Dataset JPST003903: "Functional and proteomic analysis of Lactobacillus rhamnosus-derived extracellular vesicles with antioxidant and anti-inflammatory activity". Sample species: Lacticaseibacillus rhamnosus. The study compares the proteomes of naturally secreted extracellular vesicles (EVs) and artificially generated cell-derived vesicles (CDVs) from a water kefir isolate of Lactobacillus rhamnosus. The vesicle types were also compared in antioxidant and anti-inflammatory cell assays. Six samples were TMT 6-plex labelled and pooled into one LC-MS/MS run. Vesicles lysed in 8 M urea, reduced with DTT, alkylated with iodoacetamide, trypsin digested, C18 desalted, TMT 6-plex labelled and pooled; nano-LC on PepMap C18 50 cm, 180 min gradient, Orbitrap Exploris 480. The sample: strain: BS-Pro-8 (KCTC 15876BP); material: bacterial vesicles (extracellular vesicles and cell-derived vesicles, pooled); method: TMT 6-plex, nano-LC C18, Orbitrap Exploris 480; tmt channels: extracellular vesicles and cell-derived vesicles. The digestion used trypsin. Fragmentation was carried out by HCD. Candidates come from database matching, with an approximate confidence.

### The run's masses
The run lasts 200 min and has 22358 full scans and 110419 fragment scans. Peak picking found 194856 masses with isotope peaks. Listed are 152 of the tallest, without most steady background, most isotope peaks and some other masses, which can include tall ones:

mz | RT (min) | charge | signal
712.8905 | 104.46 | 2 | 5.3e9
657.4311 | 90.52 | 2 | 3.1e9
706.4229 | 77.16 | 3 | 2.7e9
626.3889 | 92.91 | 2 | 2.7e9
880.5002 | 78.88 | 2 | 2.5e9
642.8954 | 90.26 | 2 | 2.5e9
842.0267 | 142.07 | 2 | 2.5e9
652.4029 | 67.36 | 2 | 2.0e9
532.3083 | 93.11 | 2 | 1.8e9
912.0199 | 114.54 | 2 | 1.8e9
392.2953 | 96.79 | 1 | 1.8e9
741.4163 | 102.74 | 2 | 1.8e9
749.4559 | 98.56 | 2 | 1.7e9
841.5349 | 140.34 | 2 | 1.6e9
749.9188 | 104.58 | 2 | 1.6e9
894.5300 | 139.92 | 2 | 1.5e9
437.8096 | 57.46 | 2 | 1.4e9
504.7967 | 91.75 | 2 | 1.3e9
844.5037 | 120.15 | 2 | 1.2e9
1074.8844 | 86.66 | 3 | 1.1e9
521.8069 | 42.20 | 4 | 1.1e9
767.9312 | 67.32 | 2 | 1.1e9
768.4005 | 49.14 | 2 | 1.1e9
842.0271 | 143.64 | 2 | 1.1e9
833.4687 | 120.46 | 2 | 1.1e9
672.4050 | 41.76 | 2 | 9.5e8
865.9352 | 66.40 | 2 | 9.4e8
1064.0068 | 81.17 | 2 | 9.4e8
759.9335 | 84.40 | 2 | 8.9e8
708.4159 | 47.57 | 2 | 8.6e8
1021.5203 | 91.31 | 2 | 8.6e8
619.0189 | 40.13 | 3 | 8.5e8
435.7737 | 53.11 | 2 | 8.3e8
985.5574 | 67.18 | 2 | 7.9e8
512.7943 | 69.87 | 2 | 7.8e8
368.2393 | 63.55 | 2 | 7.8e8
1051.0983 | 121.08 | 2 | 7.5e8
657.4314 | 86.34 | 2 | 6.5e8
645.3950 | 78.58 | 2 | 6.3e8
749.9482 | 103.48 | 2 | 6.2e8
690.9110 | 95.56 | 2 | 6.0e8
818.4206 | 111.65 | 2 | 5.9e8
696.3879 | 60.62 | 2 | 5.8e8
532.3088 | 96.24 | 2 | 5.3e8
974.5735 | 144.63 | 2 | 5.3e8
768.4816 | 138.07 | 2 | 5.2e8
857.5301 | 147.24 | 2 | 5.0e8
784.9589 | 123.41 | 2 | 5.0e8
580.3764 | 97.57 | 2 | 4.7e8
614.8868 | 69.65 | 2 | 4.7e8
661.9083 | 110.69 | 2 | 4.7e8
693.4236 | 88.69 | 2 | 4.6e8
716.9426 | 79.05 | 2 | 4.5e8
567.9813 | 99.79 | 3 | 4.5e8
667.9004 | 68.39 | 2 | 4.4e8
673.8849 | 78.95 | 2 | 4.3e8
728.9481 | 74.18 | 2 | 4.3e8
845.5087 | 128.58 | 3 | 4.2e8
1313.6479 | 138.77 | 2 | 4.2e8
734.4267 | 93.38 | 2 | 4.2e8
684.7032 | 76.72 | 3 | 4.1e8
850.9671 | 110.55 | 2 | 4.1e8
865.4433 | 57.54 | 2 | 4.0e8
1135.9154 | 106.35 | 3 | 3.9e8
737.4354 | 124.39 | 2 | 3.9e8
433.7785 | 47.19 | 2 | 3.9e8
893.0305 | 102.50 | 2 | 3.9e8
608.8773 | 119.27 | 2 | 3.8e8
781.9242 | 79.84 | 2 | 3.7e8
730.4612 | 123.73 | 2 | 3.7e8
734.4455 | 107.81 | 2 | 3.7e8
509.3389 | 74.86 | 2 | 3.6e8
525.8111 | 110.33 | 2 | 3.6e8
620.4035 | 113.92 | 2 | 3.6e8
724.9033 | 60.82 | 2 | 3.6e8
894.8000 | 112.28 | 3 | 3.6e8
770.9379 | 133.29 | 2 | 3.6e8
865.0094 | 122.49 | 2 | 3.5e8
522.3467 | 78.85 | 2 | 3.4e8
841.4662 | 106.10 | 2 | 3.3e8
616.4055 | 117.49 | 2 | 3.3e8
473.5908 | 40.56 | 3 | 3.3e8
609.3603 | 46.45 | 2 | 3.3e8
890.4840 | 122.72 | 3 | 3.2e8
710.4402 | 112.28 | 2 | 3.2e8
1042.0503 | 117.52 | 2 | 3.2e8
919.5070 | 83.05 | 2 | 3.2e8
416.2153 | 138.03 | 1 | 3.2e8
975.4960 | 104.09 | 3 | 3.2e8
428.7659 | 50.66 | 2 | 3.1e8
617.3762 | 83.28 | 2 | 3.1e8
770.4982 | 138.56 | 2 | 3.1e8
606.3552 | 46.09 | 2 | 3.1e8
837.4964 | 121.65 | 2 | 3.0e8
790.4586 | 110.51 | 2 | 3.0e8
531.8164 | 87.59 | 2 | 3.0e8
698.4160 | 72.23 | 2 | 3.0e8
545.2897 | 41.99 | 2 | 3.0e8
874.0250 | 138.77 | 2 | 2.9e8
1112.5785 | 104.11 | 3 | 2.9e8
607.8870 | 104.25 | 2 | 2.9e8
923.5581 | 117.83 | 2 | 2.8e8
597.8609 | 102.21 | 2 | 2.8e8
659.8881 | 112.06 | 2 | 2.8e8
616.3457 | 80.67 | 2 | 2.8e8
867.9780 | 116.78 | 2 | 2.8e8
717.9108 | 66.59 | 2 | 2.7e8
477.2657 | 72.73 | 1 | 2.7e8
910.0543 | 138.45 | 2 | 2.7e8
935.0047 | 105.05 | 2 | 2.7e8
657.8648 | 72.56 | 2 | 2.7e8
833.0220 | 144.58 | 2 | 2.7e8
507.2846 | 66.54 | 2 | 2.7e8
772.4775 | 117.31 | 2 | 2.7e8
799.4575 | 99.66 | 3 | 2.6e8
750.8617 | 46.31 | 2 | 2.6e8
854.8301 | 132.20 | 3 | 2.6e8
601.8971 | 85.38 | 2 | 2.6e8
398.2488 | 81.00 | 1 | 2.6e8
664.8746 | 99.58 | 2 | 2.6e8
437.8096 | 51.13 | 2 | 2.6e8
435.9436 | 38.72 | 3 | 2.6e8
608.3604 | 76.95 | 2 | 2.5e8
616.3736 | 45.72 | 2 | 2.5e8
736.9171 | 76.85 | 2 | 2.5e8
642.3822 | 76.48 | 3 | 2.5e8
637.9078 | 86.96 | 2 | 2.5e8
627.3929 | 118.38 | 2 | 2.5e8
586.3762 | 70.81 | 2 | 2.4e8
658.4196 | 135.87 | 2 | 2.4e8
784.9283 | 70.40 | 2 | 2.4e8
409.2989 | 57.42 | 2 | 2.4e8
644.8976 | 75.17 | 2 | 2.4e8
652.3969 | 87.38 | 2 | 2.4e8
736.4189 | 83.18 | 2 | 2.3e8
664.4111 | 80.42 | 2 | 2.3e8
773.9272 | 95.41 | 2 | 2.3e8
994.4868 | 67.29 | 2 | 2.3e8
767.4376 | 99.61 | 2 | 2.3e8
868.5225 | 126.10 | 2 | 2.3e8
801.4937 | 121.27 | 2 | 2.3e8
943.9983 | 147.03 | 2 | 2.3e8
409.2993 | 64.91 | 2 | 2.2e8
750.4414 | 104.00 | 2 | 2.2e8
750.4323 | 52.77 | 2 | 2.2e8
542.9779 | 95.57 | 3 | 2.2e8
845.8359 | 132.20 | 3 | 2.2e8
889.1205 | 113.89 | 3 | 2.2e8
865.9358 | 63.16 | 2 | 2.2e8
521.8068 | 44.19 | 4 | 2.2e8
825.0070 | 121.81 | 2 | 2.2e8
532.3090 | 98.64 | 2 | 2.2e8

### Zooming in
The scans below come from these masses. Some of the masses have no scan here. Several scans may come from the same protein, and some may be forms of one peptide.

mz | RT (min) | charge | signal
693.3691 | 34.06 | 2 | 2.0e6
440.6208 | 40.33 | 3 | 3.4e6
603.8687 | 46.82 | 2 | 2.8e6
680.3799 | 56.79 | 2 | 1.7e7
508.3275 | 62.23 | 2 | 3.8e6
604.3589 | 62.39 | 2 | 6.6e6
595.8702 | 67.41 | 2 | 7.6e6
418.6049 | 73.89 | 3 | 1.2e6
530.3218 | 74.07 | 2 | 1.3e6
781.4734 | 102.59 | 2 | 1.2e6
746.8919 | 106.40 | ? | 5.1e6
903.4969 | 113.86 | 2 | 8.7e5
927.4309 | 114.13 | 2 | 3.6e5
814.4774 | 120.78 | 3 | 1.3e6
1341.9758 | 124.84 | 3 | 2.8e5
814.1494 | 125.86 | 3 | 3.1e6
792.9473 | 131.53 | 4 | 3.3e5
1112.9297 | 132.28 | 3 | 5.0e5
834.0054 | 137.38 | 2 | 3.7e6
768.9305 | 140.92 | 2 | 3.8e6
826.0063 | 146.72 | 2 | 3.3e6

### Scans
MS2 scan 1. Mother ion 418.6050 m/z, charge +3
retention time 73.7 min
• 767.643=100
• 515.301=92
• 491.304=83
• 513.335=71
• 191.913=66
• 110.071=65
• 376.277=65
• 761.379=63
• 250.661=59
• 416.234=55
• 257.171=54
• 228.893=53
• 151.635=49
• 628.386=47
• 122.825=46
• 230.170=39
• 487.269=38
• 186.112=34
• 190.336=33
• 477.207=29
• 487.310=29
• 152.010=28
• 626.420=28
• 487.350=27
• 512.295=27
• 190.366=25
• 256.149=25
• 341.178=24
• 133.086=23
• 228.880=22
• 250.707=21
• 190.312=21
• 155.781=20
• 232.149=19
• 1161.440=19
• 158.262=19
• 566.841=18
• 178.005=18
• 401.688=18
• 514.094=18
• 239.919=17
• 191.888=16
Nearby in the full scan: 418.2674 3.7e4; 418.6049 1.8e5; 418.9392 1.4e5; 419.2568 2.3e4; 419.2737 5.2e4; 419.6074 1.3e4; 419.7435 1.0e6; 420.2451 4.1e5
Fragment assignments:
y1+ +K(tmt) 376.277
y2+ +H 513.335
y2++ 257.171
y3+ +L 626.420
b2+ +(tmt)-AD 416.234
b3+ +V 515.301
b4+ +I 628.386
a3+ 487.310
imm H 110.071
whole tag 230.170
Rank 1: (tmt)-ADVILHK(tmt)
Confidence: 95%

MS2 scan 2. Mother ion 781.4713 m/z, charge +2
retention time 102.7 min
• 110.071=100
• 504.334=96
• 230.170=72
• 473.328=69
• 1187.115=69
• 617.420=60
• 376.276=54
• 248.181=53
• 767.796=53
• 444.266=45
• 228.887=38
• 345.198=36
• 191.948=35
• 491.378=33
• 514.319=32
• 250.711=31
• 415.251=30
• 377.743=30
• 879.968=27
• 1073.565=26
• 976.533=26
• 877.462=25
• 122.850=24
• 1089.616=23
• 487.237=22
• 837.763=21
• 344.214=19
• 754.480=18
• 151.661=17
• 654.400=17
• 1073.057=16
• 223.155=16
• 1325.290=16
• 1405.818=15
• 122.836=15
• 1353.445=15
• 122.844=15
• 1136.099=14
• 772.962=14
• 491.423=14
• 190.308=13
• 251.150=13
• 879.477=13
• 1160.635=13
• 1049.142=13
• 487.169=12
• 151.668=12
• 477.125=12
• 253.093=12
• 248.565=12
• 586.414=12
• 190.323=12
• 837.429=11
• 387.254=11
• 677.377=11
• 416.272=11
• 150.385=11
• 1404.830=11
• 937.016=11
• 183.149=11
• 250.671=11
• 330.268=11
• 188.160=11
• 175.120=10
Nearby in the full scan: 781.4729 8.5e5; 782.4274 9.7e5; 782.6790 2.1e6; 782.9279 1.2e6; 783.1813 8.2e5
Fragment assignments:
y1+ +K(tmt) 376.276
y2+ +P 473.328
y3+ +L 586.414
b1+ +(tmt)-N 344.214
b2+ +A 415.251
b3+ +V 514.319
b4+ +Y 677.377
b6+ +AE 877.462
b7+ +V 976.533
b8+ +L 1089.616
a2+ 387.254
p-NH3++ 772.962
whole tag 230.170
Rank 1: (tmt)-NAVYAEVLPK(tmt)
Confidence: 99%

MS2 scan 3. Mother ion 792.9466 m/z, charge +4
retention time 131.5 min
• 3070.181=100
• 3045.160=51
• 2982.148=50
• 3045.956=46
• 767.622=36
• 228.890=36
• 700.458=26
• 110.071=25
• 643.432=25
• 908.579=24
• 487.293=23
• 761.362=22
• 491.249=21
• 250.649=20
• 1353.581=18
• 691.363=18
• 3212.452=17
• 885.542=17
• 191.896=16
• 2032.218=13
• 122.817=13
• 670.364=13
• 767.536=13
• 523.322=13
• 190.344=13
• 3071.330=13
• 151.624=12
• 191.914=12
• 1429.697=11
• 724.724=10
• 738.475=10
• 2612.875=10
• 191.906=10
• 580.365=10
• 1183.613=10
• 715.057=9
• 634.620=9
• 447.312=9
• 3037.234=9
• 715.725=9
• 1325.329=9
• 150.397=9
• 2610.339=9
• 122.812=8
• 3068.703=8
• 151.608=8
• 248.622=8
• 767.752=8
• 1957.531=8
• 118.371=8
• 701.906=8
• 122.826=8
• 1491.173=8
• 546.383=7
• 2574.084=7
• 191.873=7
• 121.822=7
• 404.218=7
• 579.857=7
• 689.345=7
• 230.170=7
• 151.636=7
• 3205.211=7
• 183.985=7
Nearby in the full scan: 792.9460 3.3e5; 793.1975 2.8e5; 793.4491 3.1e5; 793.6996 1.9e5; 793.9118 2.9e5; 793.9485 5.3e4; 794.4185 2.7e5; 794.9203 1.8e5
Fragment assignments:
y2+ +AK(tmt) 447.312
y3+ +V 546.383
y4+ +P 643.432
y5+ +G 700.458
y7+ +NA 885.542
b5+ 738.475
b7+ +VA 908.579
b8++ +H 523.322
b9++ +I 579.857
b11++ +ED 701.906
b18+++ 691.363
imm H 110.071
whole tag 230.170
Rank 1: (tmt)-LNAPIVAHIEDASLM(ox)HGGVINAGPVAK(tmt)
Confidence: 90%

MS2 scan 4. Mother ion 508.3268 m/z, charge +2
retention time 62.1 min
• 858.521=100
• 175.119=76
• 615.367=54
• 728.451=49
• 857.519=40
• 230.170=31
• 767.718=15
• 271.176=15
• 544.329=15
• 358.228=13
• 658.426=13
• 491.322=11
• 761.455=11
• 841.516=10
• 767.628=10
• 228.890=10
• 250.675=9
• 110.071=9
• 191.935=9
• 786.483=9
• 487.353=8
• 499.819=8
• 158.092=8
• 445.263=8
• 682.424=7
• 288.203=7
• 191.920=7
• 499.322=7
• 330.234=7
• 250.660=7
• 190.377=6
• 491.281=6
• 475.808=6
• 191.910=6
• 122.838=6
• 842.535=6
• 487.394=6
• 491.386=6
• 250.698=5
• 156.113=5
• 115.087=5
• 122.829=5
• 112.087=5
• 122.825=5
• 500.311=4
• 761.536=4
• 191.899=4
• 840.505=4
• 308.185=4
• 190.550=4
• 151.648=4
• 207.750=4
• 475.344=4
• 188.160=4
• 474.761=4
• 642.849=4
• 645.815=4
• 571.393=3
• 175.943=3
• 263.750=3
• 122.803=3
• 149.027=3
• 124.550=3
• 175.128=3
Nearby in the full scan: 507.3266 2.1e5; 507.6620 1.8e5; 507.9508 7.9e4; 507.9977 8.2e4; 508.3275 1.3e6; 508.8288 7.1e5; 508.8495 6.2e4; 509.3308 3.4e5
Fragment assignments:
y1+ +R 175.119
y2+ +I 288.203
y5+ +VAL 571.393
y6+ +S 658.426
b1+ +(tmt)-Q 358.228
b2+ +S 445.263
b3+ +V 544.329
b4+ +A 615.367
b5+ +L 728.451
y1-NH3+ 158.092
y2-NH3+ 271.176
a1+ 330.234
p-H2O++ 499.322
p-NH3++ 499.819
imm R-NH3 112.087
whole tag 230.170
Rank 1: (tmt)-QSVALIR
Confidence: 98%

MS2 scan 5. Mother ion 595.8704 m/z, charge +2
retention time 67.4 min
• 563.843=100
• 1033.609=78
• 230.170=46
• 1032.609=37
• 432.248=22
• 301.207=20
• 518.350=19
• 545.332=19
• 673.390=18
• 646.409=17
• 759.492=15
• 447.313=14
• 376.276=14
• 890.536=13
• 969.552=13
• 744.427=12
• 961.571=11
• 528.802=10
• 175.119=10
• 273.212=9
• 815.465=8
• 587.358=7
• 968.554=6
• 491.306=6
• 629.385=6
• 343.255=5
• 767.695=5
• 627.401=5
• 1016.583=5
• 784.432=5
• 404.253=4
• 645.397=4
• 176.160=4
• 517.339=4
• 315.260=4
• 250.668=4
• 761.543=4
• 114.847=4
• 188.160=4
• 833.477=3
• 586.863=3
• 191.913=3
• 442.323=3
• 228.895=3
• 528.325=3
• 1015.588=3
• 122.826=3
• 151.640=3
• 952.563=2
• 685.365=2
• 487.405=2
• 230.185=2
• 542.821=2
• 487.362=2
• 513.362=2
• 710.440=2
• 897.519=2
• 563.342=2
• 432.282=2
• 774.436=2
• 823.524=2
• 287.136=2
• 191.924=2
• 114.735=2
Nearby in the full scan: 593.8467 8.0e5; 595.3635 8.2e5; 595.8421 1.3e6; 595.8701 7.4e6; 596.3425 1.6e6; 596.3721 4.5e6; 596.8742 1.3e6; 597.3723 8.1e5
Fragment assignments:
y1+ +K(tmt) 376.276
y2+ +A 447.313
y3+ +A 518.350
y4+ +Q 646.409
y5+ +L 759.492
y6+ +M 890.536
b1+ +(tmt)-A 301.207
b2+ +M 432.248
b3+ +L 545.332
b4+ +Q 673.390
b5+ +A 744.427
b6+ +A 815.465
y4-NH3+ 629.385
a1+ 273.212
a2+ 404.253
a3+ 517.339
a4+ 645.397
p-H2O++ 586.863
p-NH3++ 587.358
whole tag 230.170
Rank 1: (tmt)-AMLQAAK(tmt)
Confidence: 99%

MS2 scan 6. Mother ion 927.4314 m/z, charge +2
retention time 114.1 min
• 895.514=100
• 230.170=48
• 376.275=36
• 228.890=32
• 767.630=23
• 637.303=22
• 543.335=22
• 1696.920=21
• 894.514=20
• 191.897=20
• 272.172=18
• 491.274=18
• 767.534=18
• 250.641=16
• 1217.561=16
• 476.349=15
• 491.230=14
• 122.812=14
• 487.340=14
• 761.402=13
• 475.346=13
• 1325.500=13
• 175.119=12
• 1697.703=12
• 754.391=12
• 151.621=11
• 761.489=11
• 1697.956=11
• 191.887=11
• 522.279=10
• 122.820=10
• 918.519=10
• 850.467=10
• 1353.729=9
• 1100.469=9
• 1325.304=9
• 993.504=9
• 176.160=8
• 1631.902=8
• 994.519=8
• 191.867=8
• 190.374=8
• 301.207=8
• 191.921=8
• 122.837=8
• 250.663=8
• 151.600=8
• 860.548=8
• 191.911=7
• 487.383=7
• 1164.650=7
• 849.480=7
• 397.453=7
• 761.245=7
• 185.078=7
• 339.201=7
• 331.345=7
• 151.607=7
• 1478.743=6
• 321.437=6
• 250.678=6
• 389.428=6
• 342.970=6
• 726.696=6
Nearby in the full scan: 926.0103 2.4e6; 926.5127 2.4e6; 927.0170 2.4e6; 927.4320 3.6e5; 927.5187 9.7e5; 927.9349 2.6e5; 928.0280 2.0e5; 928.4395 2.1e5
Fragment assignments:
y1+ +R 175.119
y6+ 754.391
y10+ 1217.561
b2+ +(tmt)-YE 522.279
b3+ +D 637.303
b7+ 1100.469
whole tag 230.170
Rank 1: (tmt)-YEDYQGDMFTLSR
Confidence: 55%

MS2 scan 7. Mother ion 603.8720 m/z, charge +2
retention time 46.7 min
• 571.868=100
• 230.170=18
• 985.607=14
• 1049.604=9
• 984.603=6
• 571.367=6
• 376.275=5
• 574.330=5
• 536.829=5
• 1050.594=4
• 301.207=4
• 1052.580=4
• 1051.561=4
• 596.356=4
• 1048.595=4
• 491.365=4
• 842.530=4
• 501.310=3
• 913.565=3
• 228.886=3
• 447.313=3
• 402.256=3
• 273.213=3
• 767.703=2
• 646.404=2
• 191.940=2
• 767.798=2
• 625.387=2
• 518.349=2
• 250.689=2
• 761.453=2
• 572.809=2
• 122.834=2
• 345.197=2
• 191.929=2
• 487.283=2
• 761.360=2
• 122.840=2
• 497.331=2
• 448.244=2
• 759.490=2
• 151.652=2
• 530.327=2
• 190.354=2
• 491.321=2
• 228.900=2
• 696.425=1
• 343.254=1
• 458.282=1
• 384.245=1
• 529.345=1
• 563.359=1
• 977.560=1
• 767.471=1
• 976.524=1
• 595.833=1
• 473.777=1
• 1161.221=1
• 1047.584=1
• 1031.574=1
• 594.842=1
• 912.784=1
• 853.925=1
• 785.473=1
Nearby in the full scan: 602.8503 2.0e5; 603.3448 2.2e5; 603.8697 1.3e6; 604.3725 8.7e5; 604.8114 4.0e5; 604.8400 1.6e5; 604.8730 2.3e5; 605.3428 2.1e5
Compared with scan 5, this peptide measures about 16.00 Da heavier. Shared peaks include that scan's b1+, y1+, y2+, y3+, y4+ and y5+. Shifted by that mass: scan 5's b2+ to 448.244.
Fragment assignments:
y1+ +K(tmt) 376.275
y2+ +A 447.313
y3+ +A 518.349
y4+ +Q 646.404
y5+ +L 759.490
b1+ +(tmt)-A 301.207
b2+ +M(ox) 448.244
y6-CH4SO+ 842.530
b2-CH4SO+ 384.245
b3-CH4SO+ 497.331
b4-CH4SO+ 625.387
b5-CH4SO+ 696.425
a1+ 273.213
p-CH4SO++ 571.868
whole tag 230.170
Rank 1: (tmt)-AM(ox)LQAAK(tmt)
Confidence: 90%

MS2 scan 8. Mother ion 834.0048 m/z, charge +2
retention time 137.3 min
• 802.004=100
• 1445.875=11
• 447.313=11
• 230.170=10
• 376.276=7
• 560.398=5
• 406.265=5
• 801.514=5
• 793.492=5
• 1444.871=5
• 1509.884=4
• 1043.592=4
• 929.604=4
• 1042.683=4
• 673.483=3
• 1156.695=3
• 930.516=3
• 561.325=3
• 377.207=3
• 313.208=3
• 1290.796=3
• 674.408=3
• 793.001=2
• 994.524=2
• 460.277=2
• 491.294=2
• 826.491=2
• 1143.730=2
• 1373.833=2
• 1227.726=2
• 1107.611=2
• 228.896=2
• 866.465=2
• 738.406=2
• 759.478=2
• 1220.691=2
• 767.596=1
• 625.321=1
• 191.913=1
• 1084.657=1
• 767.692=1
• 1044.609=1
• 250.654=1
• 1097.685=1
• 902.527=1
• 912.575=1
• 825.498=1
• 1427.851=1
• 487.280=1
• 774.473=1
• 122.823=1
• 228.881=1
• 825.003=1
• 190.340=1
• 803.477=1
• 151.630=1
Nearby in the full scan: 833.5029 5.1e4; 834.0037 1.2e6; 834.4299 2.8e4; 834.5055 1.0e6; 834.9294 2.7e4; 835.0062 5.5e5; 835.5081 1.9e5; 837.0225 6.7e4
Fragment assignments:
y1+ +K(tmt) 376.276
y2+ +A 447.313
y3+ +I 560.398
y4+ +L 673.483
y6+ +QQ 929.604
y7+ +L 1042.683
y8+ +T 1143.730
y9+ +F 1290.796
b1+ +(tmt)-M(ox) 377.207
b3+ +FT 625.321
b4+ +L 738.406
b5+ +Q 866.465
b6+ +Q 994.524
b7+ +L 1107.611
b8+ +I 1220.691
y6-NH3+ 912.575
b2-CH4SO+ 460.277
b3-CH4SO+ 561.325
b4-CH4SO+ 674.408
b8-CH4SO+ 1156.695
b9-CH4SO+ 1227.726
p-CH4SO++ 802.004
p-H2O++ 825.003
whole tag 230.170
p-H2O++ isotope 825.498
Rank 1: (tmt)-M(ox)FTLQQLIAK(tmt)
Confidence: 99%

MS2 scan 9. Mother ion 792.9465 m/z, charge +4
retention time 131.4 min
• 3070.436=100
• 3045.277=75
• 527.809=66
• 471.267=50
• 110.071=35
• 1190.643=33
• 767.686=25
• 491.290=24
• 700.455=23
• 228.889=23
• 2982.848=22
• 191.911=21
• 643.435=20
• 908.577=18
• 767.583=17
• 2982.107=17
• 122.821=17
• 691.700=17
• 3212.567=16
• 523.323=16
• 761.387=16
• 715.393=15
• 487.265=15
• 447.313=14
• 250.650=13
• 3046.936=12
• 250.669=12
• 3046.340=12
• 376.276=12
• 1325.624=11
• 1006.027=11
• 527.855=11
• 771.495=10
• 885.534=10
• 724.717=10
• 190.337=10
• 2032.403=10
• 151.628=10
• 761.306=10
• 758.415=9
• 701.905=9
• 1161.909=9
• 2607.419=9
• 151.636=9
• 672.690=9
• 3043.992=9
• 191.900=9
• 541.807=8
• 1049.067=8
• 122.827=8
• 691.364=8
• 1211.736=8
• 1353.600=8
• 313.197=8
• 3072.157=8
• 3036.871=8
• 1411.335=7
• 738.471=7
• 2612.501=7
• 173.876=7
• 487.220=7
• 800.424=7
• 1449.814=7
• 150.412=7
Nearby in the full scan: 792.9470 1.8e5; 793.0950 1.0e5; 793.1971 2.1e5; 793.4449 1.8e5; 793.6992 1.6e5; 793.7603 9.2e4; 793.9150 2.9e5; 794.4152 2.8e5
The same precursor as scan 3 and at about the same time. Recurring here: that scan's b5+, b7+, b8++, b18+++, y2+, y4+, y5+ and y7+.
Fragment assignments:
y1+ +K(tmt) 376.276
y2+ +A 447.313
y4+ +PV 643.435
y5+ +G 700.455
y6+ +A 771.495
y7+ +N 885.534
y11+ 1211.736
y18++ 1006.027
b5+ 738.471
b7+ +VA 908.577
b8++ +H 523.323
b18+++ 691.364
b21-H2O++ 1190.643
imm H 110.071
b18+++ isotope 691.700
Rank 1: (tmt)-LNAPIVAHIEDASLM(ox)HGGVINAGPVAK(tmt)
Confidence: 99%

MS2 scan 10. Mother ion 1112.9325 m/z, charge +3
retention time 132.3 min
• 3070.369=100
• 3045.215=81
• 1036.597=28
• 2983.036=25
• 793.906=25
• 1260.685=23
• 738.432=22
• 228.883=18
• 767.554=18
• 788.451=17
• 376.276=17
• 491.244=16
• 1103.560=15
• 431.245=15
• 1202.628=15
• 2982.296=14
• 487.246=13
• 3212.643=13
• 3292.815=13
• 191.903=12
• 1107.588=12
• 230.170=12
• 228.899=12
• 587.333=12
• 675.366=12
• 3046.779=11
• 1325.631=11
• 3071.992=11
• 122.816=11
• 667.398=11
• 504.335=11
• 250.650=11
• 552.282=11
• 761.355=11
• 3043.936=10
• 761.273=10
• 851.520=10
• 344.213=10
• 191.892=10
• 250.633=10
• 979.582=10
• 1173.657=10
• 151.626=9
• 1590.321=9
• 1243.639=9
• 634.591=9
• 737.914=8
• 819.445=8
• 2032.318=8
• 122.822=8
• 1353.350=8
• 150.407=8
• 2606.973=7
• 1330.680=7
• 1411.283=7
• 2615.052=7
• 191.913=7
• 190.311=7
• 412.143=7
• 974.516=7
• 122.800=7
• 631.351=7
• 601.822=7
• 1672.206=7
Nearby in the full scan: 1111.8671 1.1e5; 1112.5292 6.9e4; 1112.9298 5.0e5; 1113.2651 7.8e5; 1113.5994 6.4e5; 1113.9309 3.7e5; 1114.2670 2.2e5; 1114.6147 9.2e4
Fragment assignments:
y1+ +K(tmt) 376.276
y2+ +Q 504.335
y3+ +Y 667.398
y4+ +A 738.432
y5+ +I 851.520
y6+ +Q 979.582
y7+ +G 1036.597
y8+ +H 1173.657
y8++ 587.333
y9+ +S 1260.685
y11++ +TI 737.914
y12++ +Y 819.445
b1+ +(tmt)-N 344.213
b2+ +S 431.245
b4+ +PF 675.366
b5+ +I 788.451
b7+ +GE 974.516
b8+ +E 1103.560
b9+ +V 1202.628
b10+ +Q 1330.680
b21++ 1243.639
whole tag 230.170
Rank 1: (tmt)-NSPFIGEEVQGQALYTISHGQIAYQK(tmt)
Confidence: 99%

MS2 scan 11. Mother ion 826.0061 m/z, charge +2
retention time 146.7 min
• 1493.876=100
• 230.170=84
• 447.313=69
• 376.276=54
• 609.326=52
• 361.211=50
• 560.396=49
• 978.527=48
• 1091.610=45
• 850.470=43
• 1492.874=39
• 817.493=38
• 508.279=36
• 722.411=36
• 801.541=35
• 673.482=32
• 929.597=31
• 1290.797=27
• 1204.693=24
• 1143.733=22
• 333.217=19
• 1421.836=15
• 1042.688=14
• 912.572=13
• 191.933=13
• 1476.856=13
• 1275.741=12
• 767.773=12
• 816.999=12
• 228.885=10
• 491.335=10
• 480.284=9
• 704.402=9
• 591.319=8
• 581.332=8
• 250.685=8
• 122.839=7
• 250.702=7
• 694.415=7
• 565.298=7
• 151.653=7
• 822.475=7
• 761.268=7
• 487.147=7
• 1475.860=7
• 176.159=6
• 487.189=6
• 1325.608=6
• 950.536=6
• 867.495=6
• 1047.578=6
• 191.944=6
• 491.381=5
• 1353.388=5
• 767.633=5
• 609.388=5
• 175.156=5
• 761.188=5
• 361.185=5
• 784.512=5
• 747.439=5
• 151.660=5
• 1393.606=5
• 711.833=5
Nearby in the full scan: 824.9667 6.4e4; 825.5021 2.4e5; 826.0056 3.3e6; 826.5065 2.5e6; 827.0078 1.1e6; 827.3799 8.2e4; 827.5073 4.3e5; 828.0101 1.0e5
Against scan 8, this peptide measures about 16.00 Da lighter. Shared peaks include scan 8's y1+, y2+, y3+, y4+, y6+, y7+, y8+ and y9+. Moved by the same mass: that scan's b1+ to 361.211, b3+ to 609.326, b4+ to 722.411, b5+ to 850.470, b6+ to 978.527.
Fragment assignments:
y1+ +K(tmt) 376.276
y2+ +A 447.313
y3+ +I 560.396
y4+ +L 673.482
y5+ +Q 801.541
y6+ +Q 929.597
y7+ +L 1042.688
y8+ +T 1143.733
y9+ +F 1290.797
b1+ +(tmt)-M 361.211
b2+ +F 508.279
b3+ +T 609.326
b4+ +L 722.411
b5+ +Q 850.470
b6+ +Q 978.527
b7+ +L 1091.610
b8+ +I 1204.693
b9+ +A 1275.741
y5-NH3+ 784.512
y6-NH3+ 912.572
b3-H2O+ 591.319
b4-H2O+ 704.402
a1+ 333.217
a2+ 480.284
a3+ 581.332
a4+ 694.415
a5+ 822.475
a6+ 950.536
p-H2O++ 816.999
p-NH3++ 817.493
whole tag 230.170
Rank 1: (tmt)-MFTLQQLIAK(tmt)
Confidence: 99%

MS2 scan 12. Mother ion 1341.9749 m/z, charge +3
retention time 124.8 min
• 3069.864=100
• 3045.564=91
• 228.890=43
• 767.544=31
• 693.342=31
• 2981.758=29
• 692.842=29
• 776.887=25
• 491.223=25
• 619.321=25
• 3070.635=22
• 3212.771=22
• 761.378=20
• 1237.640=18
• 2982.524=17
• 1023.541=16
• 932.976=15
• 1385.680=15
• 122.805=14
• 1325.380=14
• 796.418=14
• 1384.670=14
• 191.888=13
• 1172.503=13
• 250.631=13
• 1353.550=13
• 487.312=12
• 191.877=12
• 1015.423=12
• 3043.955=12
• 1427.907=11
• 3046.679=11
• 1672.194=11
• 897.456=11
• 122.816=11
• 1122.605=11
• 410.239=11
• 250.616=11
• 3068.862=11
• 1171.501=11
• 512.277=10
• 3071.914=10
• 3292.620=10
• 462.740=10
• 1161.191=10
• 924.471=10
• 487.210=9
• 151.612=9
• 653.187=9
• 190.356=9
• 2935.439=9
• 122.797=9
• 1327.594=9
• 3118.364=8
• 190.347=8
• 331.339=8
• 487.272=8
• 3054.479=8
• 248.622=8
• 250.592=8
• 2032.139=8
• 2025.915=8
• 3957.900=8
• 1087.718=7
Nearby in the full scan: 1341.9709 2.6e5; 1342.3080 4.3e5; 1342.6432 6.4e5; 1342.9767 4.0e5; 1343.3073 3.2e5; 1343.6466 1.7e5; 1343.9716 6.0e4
Fragment assignments:
y8+ 1015.423
y10+ +GV 1171.501
y12+ +GV 1327.594
b5+ 796.418
b6+ +Q 924.471
b6++ 462.740
b7+ +V 1023.541
b7++ 512.277
b8+ +V 1122.605
b9+ +D 1237.640
b9++ 619.321
b10+ +M(ox) 1384.670
b10++ 692.842
b12++ +PA 776.887
b14++ +LQ 897.456
b15++ +A 932.976
int(PALQ) 410.239
b10++ isotope 693.342
y10+ isotope 1172.503
b10+ isotope 1385.680
Rank 1: (tmt)-NLHSDQVVDM(ox)PALQAAGALGFSNDGVGVQDADTM(ox)YR
Confidence: 90%

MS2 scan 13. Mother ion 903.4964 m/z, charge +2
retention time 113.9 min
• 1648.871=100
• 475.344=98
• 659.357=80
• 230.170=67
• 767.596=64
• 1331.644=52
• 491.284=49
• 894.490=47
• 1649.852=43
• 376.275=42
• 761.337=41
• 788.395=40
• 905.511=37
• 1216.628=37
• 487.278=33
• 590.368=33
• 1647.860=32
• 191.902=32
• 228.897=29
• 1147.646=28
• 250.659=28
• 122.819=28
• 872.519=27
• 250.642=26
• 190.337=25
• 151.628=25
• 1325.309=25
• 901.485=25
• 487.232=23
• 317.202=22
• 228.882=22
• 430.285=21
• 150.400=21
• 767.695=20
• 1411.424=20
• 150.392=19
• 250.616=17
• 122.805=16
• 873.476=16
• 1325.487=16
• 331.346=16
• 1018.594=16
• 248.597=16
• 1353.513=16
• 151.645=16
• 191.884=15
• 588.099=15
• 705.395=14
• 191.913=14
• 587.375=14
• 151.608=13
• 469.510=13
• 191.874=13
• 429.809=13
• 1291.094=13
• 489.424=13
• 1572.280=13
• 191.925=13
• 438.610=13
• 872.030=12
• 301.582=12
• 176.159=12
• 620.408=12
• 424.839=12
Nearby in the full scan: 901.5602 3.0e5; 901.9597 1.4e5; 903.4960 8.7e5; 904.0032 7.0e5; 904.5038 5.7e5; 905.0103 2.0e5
Fragment assignments:
y1+ +K(tmt) 376.275
y2+ +V 475.344
y3+ +D 590.368
y4+ +D 705.395
y6+ +SL 905.511
y7+ +I 1018.594
y8+ +E 1147.646
b1+ +(tmt)-S 317.202
b2+ +L 430.285
b4+ +ND 659.357
b5+ +E 788.395
b6+ +I 901.485
b9+ +SLD 1216.628
b10+ +D 1331.644
p-H2O++ 894.490
whole tag 230.170
Rank 1: (tmt)-SLNDEISLDDVK(tmt)
Confidence: 99%

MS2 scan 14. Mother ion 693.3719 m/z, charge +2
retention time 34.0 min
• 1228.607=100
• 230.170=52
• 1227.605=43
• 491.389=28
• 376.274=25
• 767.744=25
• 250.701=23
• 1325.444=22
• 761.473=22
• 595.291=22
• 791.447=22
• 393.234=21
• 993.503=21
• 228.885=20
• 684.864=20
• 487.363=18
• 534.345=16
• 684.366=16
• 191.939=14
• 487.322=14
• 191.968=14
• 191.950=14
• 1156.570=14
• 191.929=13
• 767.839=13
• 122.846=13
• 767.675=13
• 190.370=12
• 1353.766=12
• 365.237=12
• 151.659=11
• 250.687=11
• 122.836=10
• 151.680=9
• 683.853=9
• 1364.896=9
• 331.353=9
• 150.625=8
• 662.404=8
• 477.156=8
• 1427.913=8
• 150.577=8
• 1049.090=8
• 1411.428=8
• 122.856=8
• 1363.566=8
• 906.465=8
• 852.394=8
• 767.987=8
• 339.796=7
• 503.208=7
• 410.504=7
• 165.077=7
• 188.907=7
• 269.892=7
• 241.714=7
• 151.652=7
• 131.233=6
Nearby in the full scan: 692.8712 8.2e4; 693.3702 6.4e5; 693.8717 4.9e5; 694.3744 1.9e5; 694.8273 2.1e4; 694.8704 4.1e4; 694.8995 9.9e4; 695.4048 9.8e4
Fragment assignments:
y1+ +K(tmt) 376.274
y3+ +SA 534.345
y4+ +Q 662.404
y5+ +E 791.447
y6+ +D 906.465
y7+ +S 993.503
b1+ +(tmt)-Y 393.234
b3+ +SD 595.291
b5+ +EQ 852.394
a1+ 365.237
p-H2O++ 684.366
whole tag 230.170
p-H2O++ isotope 684.864
Rank 1: (tmt)-YSDEQSAK(tmt)
Confidence: 99%

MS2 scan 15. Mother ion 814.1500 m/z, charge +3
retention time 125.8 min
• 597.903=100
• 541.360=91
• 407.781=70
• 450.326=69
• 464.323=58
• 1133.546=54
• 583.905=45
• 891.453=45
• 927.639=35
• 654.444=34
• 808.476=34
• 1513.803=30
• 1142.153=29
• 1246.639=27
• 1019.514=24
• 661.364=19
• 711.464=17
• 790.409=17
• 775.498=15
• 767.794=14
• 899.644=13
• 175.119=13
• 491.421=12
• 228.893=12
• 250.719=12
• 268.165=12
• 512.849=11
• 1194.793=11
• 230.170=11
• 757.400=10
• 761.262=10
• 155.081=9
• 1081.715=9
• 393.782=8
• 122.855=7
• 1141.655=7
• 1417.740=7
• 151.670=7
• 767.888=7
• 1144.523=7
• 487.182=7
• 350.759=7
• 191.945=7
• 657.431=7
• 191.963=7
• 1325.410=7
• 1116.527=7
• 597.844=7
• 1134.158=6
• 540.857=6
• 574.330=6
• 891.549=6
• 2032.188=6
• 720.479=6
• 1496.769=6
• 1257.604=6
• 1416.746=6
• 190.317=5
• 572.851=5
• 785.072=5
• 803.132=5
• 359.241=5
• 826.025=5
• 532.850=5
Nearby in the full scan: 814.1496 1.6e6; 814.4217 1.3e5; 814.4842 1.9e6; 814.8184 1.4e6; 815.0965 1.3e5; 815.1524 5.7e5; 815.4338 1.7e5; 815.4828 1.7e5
Fragment assignments:
y1+ +R 175.119
y3+ +LA 359.241
y5+ +SQ 574.330
y6+ +S 661.364
y7+ +E 790.409
y8+ +T 891.453
y9+ +Q 1019.514
y10+ +N 1133.546
y11+ +I 1246.639
y13+ +GI 1416.746
y14+ +P 1513.803
y14++ 757.400
b2++ +(tmt)-K(tmt)L 350.759
b3++ +N 407.781
b4+ +L 927.639
b4++ 464.323
b5++ +P 512.849
b6+ +G 1081.715
b6++ 541.360
b7+ +I 1194.793
b7++ 597.903
b8++ +I 654.444
b9++ +N 711.464
b10++ +Q 775.498
b11++ +T 826.025
y10-NH3+ 1116.527
y14-NH3+ 1496.769
b6-NH3++ 532.850
a4+ 899.644
p-NH3+++ 808.476
int(PG) 155.081
int(LPG) 268.165
whole tag 230.170
y13+ isotope 1417.740
Rank 1: (tmt)-K(tmt)LNLPGIINQTESSQLAR
Confidence: 99%

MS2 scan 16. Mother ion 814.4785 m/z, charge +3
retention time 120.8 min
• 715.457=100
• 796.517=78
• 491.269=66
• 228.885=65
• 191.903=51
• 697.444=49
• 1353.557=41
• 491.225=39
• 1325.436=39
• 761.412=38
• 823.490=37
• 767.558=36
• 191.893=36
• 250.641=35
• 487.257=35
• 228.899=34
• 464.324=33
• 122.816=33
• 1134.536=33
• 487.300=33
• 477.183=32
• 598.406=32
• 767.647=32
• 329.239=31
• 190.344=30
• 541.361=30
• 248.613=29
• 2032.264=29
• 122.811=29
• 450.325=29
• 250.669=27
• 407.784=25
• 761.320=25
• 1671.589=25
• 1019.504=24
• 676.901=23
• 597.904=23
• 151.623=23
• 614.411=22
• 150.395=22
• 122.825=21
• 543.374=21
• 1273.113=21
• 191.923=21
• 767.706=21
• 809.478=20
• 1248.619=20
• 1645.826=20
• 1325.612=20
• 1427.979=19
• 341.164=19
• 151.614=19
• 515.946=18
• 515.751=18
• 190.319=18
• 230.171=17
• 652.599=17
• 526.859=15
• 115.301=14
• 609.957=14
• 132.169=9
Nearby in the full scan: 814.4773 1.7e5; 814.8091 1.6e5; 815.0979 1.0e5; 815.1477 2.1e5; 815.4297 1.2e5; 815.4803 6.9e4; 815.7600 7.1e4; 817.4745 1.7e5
Against scan 15, this peptide measures about 0.99 Da heavier. Shared peaks include scan 15's b3++, b4++, b6++, b7++ and y9+. Shifted by that mass: scan 15's y10+ to 1134.536.
Fragment assignments:
y4+ 487.300
y9+ 1019.504
y10+ +N(deam) 1134.536
b3++ +(tmt)-K(tmt)LN 407.784
b4++ +L 464.324
b6++ +PG 541.361
b7++ +I 597.904
whole tag 230.171
b7++ isotope 598.406
Rank 1: (tmt)-K(tmt)LNLPGIIN(deam)QTESSQLAR
Confidence: 55%

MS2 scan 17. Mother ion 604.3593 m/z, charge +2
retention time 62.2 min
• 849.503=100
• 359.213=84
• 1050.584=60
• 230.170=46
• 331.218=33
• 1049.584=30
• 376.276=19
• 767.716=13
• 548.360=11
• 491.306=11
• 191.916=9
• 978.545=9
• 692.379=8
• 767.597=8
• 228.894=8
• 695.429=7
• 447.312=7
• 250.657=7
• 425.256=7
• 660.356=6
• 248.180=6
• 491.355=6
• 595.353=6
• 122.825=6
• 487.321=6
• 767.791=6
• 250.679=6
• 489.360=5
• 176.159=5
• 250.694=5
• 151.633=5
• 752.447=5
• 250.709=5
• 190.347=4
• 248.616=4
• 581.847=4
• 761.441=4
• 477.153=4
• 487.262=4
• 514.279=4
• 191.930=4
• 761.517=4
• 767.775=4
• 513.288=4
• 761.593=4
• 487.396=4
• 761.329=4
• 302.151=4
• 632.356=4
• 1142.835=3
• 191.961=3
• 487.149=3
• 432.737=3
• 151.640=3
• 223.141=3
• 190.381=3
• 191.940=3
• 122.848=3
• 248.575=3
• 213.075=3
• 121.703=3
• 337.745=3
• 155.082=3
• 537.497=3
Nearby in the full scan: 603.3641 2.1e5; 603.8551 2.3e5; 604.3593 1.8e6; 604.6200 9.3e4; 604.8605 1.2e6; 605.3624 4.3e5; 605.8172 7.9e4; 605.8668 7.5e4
Fragment assignments:
y1+ +K(tmt) 376.276
y2+ +A 447.312
y3+ +T 548.360
y4+ +F 695.429
y5+ +G 752.447
y6+ +P 849.503
y6++ 425.256
b1+ +(tmt)-E 359.213
b3+ +PG 513.288
b4+ +F 660.356
a1+ 331.218
p-H2O++ 595.353
int(PG) 155.082
int(PGF) 302.151
whole tag 230.170
Rank 1: (tmt)-EPGFTAK(tmt)
Confidence: 90%

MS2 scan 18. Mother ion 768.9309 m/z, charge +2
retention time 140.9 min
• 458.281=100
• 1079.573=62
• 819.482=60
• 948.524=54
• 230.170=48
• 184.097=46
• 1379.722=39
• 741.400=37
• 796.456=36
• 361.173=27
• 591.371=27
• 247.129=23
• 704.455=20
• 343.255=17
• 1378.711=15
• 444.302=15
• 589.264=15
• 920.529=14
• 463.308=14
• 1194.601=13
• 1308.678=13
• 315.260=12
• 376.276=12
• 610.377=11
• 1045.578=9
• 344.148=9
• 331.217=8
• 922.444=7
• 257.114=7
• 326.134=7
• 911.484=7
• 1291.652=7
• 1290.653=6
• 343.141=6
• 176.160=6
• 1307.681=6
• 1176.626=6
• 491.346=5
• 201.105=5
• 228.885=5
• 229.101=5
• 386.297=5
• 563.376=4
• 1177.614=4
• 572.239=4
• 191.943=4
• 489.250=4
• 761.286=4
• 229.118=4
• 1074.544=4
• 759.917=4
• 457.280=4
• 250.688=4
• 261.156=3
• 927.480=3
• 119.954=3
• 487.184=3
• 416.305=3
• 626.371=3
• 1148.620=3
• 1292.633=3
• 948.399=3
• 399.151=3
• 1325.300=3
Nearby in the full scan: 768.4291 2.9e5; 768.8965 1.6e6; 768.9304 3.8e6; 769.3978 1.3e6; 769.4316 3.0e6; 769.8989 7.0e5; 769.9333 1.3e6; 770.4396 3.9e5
Fragment assignments:
y1+ +K(tmt) 376.276
y2+ +S 463.308
y3+ +F 610.377
y4+ +W 796.456
y5+ +D 911.484
y7+ +PA 1079.573
y8+ +D 1194.601
b1+ +(tmt)-I 343.255
b2+ +D 458.281
b4+ +PA 626.371
b5+ +D 741.400
b6+ +W 927.480
b7+ +F 1074.544
a1+ 315.260
p-H2O++ 759.917
int(DPAD) 399.151
whole tag 230.170
Rank 1: (tmt)-IDPADWFSK(tmt)
Confidence: 99%

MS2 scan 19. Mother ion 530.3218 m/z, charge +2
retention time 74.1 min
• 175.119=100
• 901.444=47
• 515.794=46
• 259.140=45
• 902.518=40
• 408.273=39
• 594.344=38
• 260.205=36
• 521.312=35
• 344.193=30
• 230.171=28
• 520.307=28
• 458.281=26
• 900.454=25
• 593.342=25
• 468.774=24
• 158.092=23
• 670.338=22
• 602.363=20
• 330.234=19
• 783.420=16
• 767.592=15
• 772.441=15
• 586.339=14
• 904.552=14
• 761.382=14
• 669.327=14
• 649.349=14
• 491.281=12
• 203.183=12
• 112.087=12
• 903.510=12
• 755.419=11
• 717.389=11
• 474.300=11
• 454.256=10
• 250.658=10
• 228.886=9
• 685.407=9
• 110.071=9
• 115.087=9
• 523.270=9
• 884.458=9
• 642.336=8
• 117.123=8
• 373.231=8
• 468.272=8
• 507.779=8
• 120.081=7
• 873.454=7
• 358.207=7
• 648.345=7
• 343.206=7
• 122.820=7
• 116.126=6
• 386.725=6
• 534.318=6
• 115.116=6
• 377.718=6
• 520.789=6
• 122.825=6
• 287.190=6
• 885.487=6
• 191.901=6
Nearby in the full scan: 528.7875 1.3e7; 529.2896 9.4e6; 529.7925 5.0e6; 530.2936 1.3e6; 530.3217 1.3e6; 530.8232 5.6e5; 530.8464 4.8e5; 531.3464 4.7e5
Fragment assignments:
y1+ +R 175.119
y4+ +VSL 474.300
y5+ +Q 602.363
y6+ +D 717.389
b2+ +(tmt)-ID 458.281
b3+ +Q 586.339
b4+ +V 685.407
b5+ +S 772.441
y1-NH3+ 158.092
y3-NH3+ 358.207
b5-NH3+ 755.419
p-H2O++ 521.312
imm R-NH3 112.087
whole tag 230.171
Rank 1: (tmt)-IDQVSLR
Confidence: 99%

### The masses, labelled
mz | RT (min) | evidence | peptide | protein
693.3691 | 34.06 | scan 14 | (tmt)-YSDEQSAK(tmt) | nusB
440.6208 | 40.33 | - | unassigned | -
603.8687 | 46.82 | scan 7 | (tmt)-AM(ox)LQAAK(tmt) | pyrC
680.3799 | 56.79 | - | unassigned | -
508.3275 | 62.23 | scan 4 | (tmt)-QSVALIR | pyrC
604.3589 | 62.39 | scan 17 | (tmt)-EPGFTAK(tmt) | pyrC
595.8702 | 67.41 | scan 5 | (tmt)-AMLQAAK(tmt) | pyrC
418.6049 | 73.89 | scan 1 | (tmt)-ADVILHK(tmt) | coaA
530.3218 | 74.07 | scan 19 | (tmt)-IDQVSLR | coaA
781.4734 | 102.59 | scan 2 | (tmt)-NAVYAEVLPK(tmt) | nusB
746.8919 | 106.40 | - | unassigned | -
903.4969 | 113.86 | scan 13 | (tmt)-SLNDEISLDDVK(tmt) | coaA
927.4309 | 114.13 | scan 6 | (tmt)-YEDYQGDMFTLSR (uncertain) | coaA, if the peptide is right
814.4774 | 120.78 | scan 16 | (tmt)-K(tmt)LNLPGIIN(deam)QTESSQLAR (uncertain) | pyrC, if the peptide is right
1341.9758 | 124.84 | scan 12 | (tmt)-NLHSDQVVDM(ox)PALQAAGALGFSNDGVGVQDADTM(ox)YR | pyrC
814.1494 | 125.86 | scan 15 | (tmt)-K(tmt)LNLPGIINQTESSQLAR | pyrC
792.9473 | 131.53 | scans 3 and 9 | (tmt)-LNAPIVAHIEDASLM(ox)HGGVINAGPVAK(tmt) | pyrC
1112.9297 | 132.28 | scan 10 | (tmt)-NSPFIGEEVQGQALYTISHGQIAYQK(tmt) | pyrC
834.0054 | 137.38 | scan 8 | (tmt)-M(ox)FTLQQLIAK(tmt) | pyrC
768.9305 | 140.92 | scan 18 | (tmt)-IDPADWFSK(tmt) | pyrC
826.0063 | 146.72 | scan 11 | (tmt)-MFTLQQLIAK(tmt) | pyrC

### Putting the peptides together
- Scans 1, 13 and 19: 3 peptides of Pantothenate kinase (coaA, A0A0D6U8X7). These scans cover residues 36-47, 288-294 and 300-306 of its 308 residues. Scan 6 may belong here too.
- Scans 2 and 14: 2 peptides of Transcription antitermination protein NusB (nusB, A0A6N2Y0U1). These scans cover residues 43-52 and 128-135 of its 151 residues.
- Scans 3, 4, 5, 7, 8, 9, 10, 11, 12, 15, 17 and 18: 9 peptides of Dihydroorotase (pyrC, A0A853J2P3). These scans cover residues 61-67, 125-212, 233-239, 340-349, 384-392 and 395-420 of its 424 residues. Scan 16 may belong here too.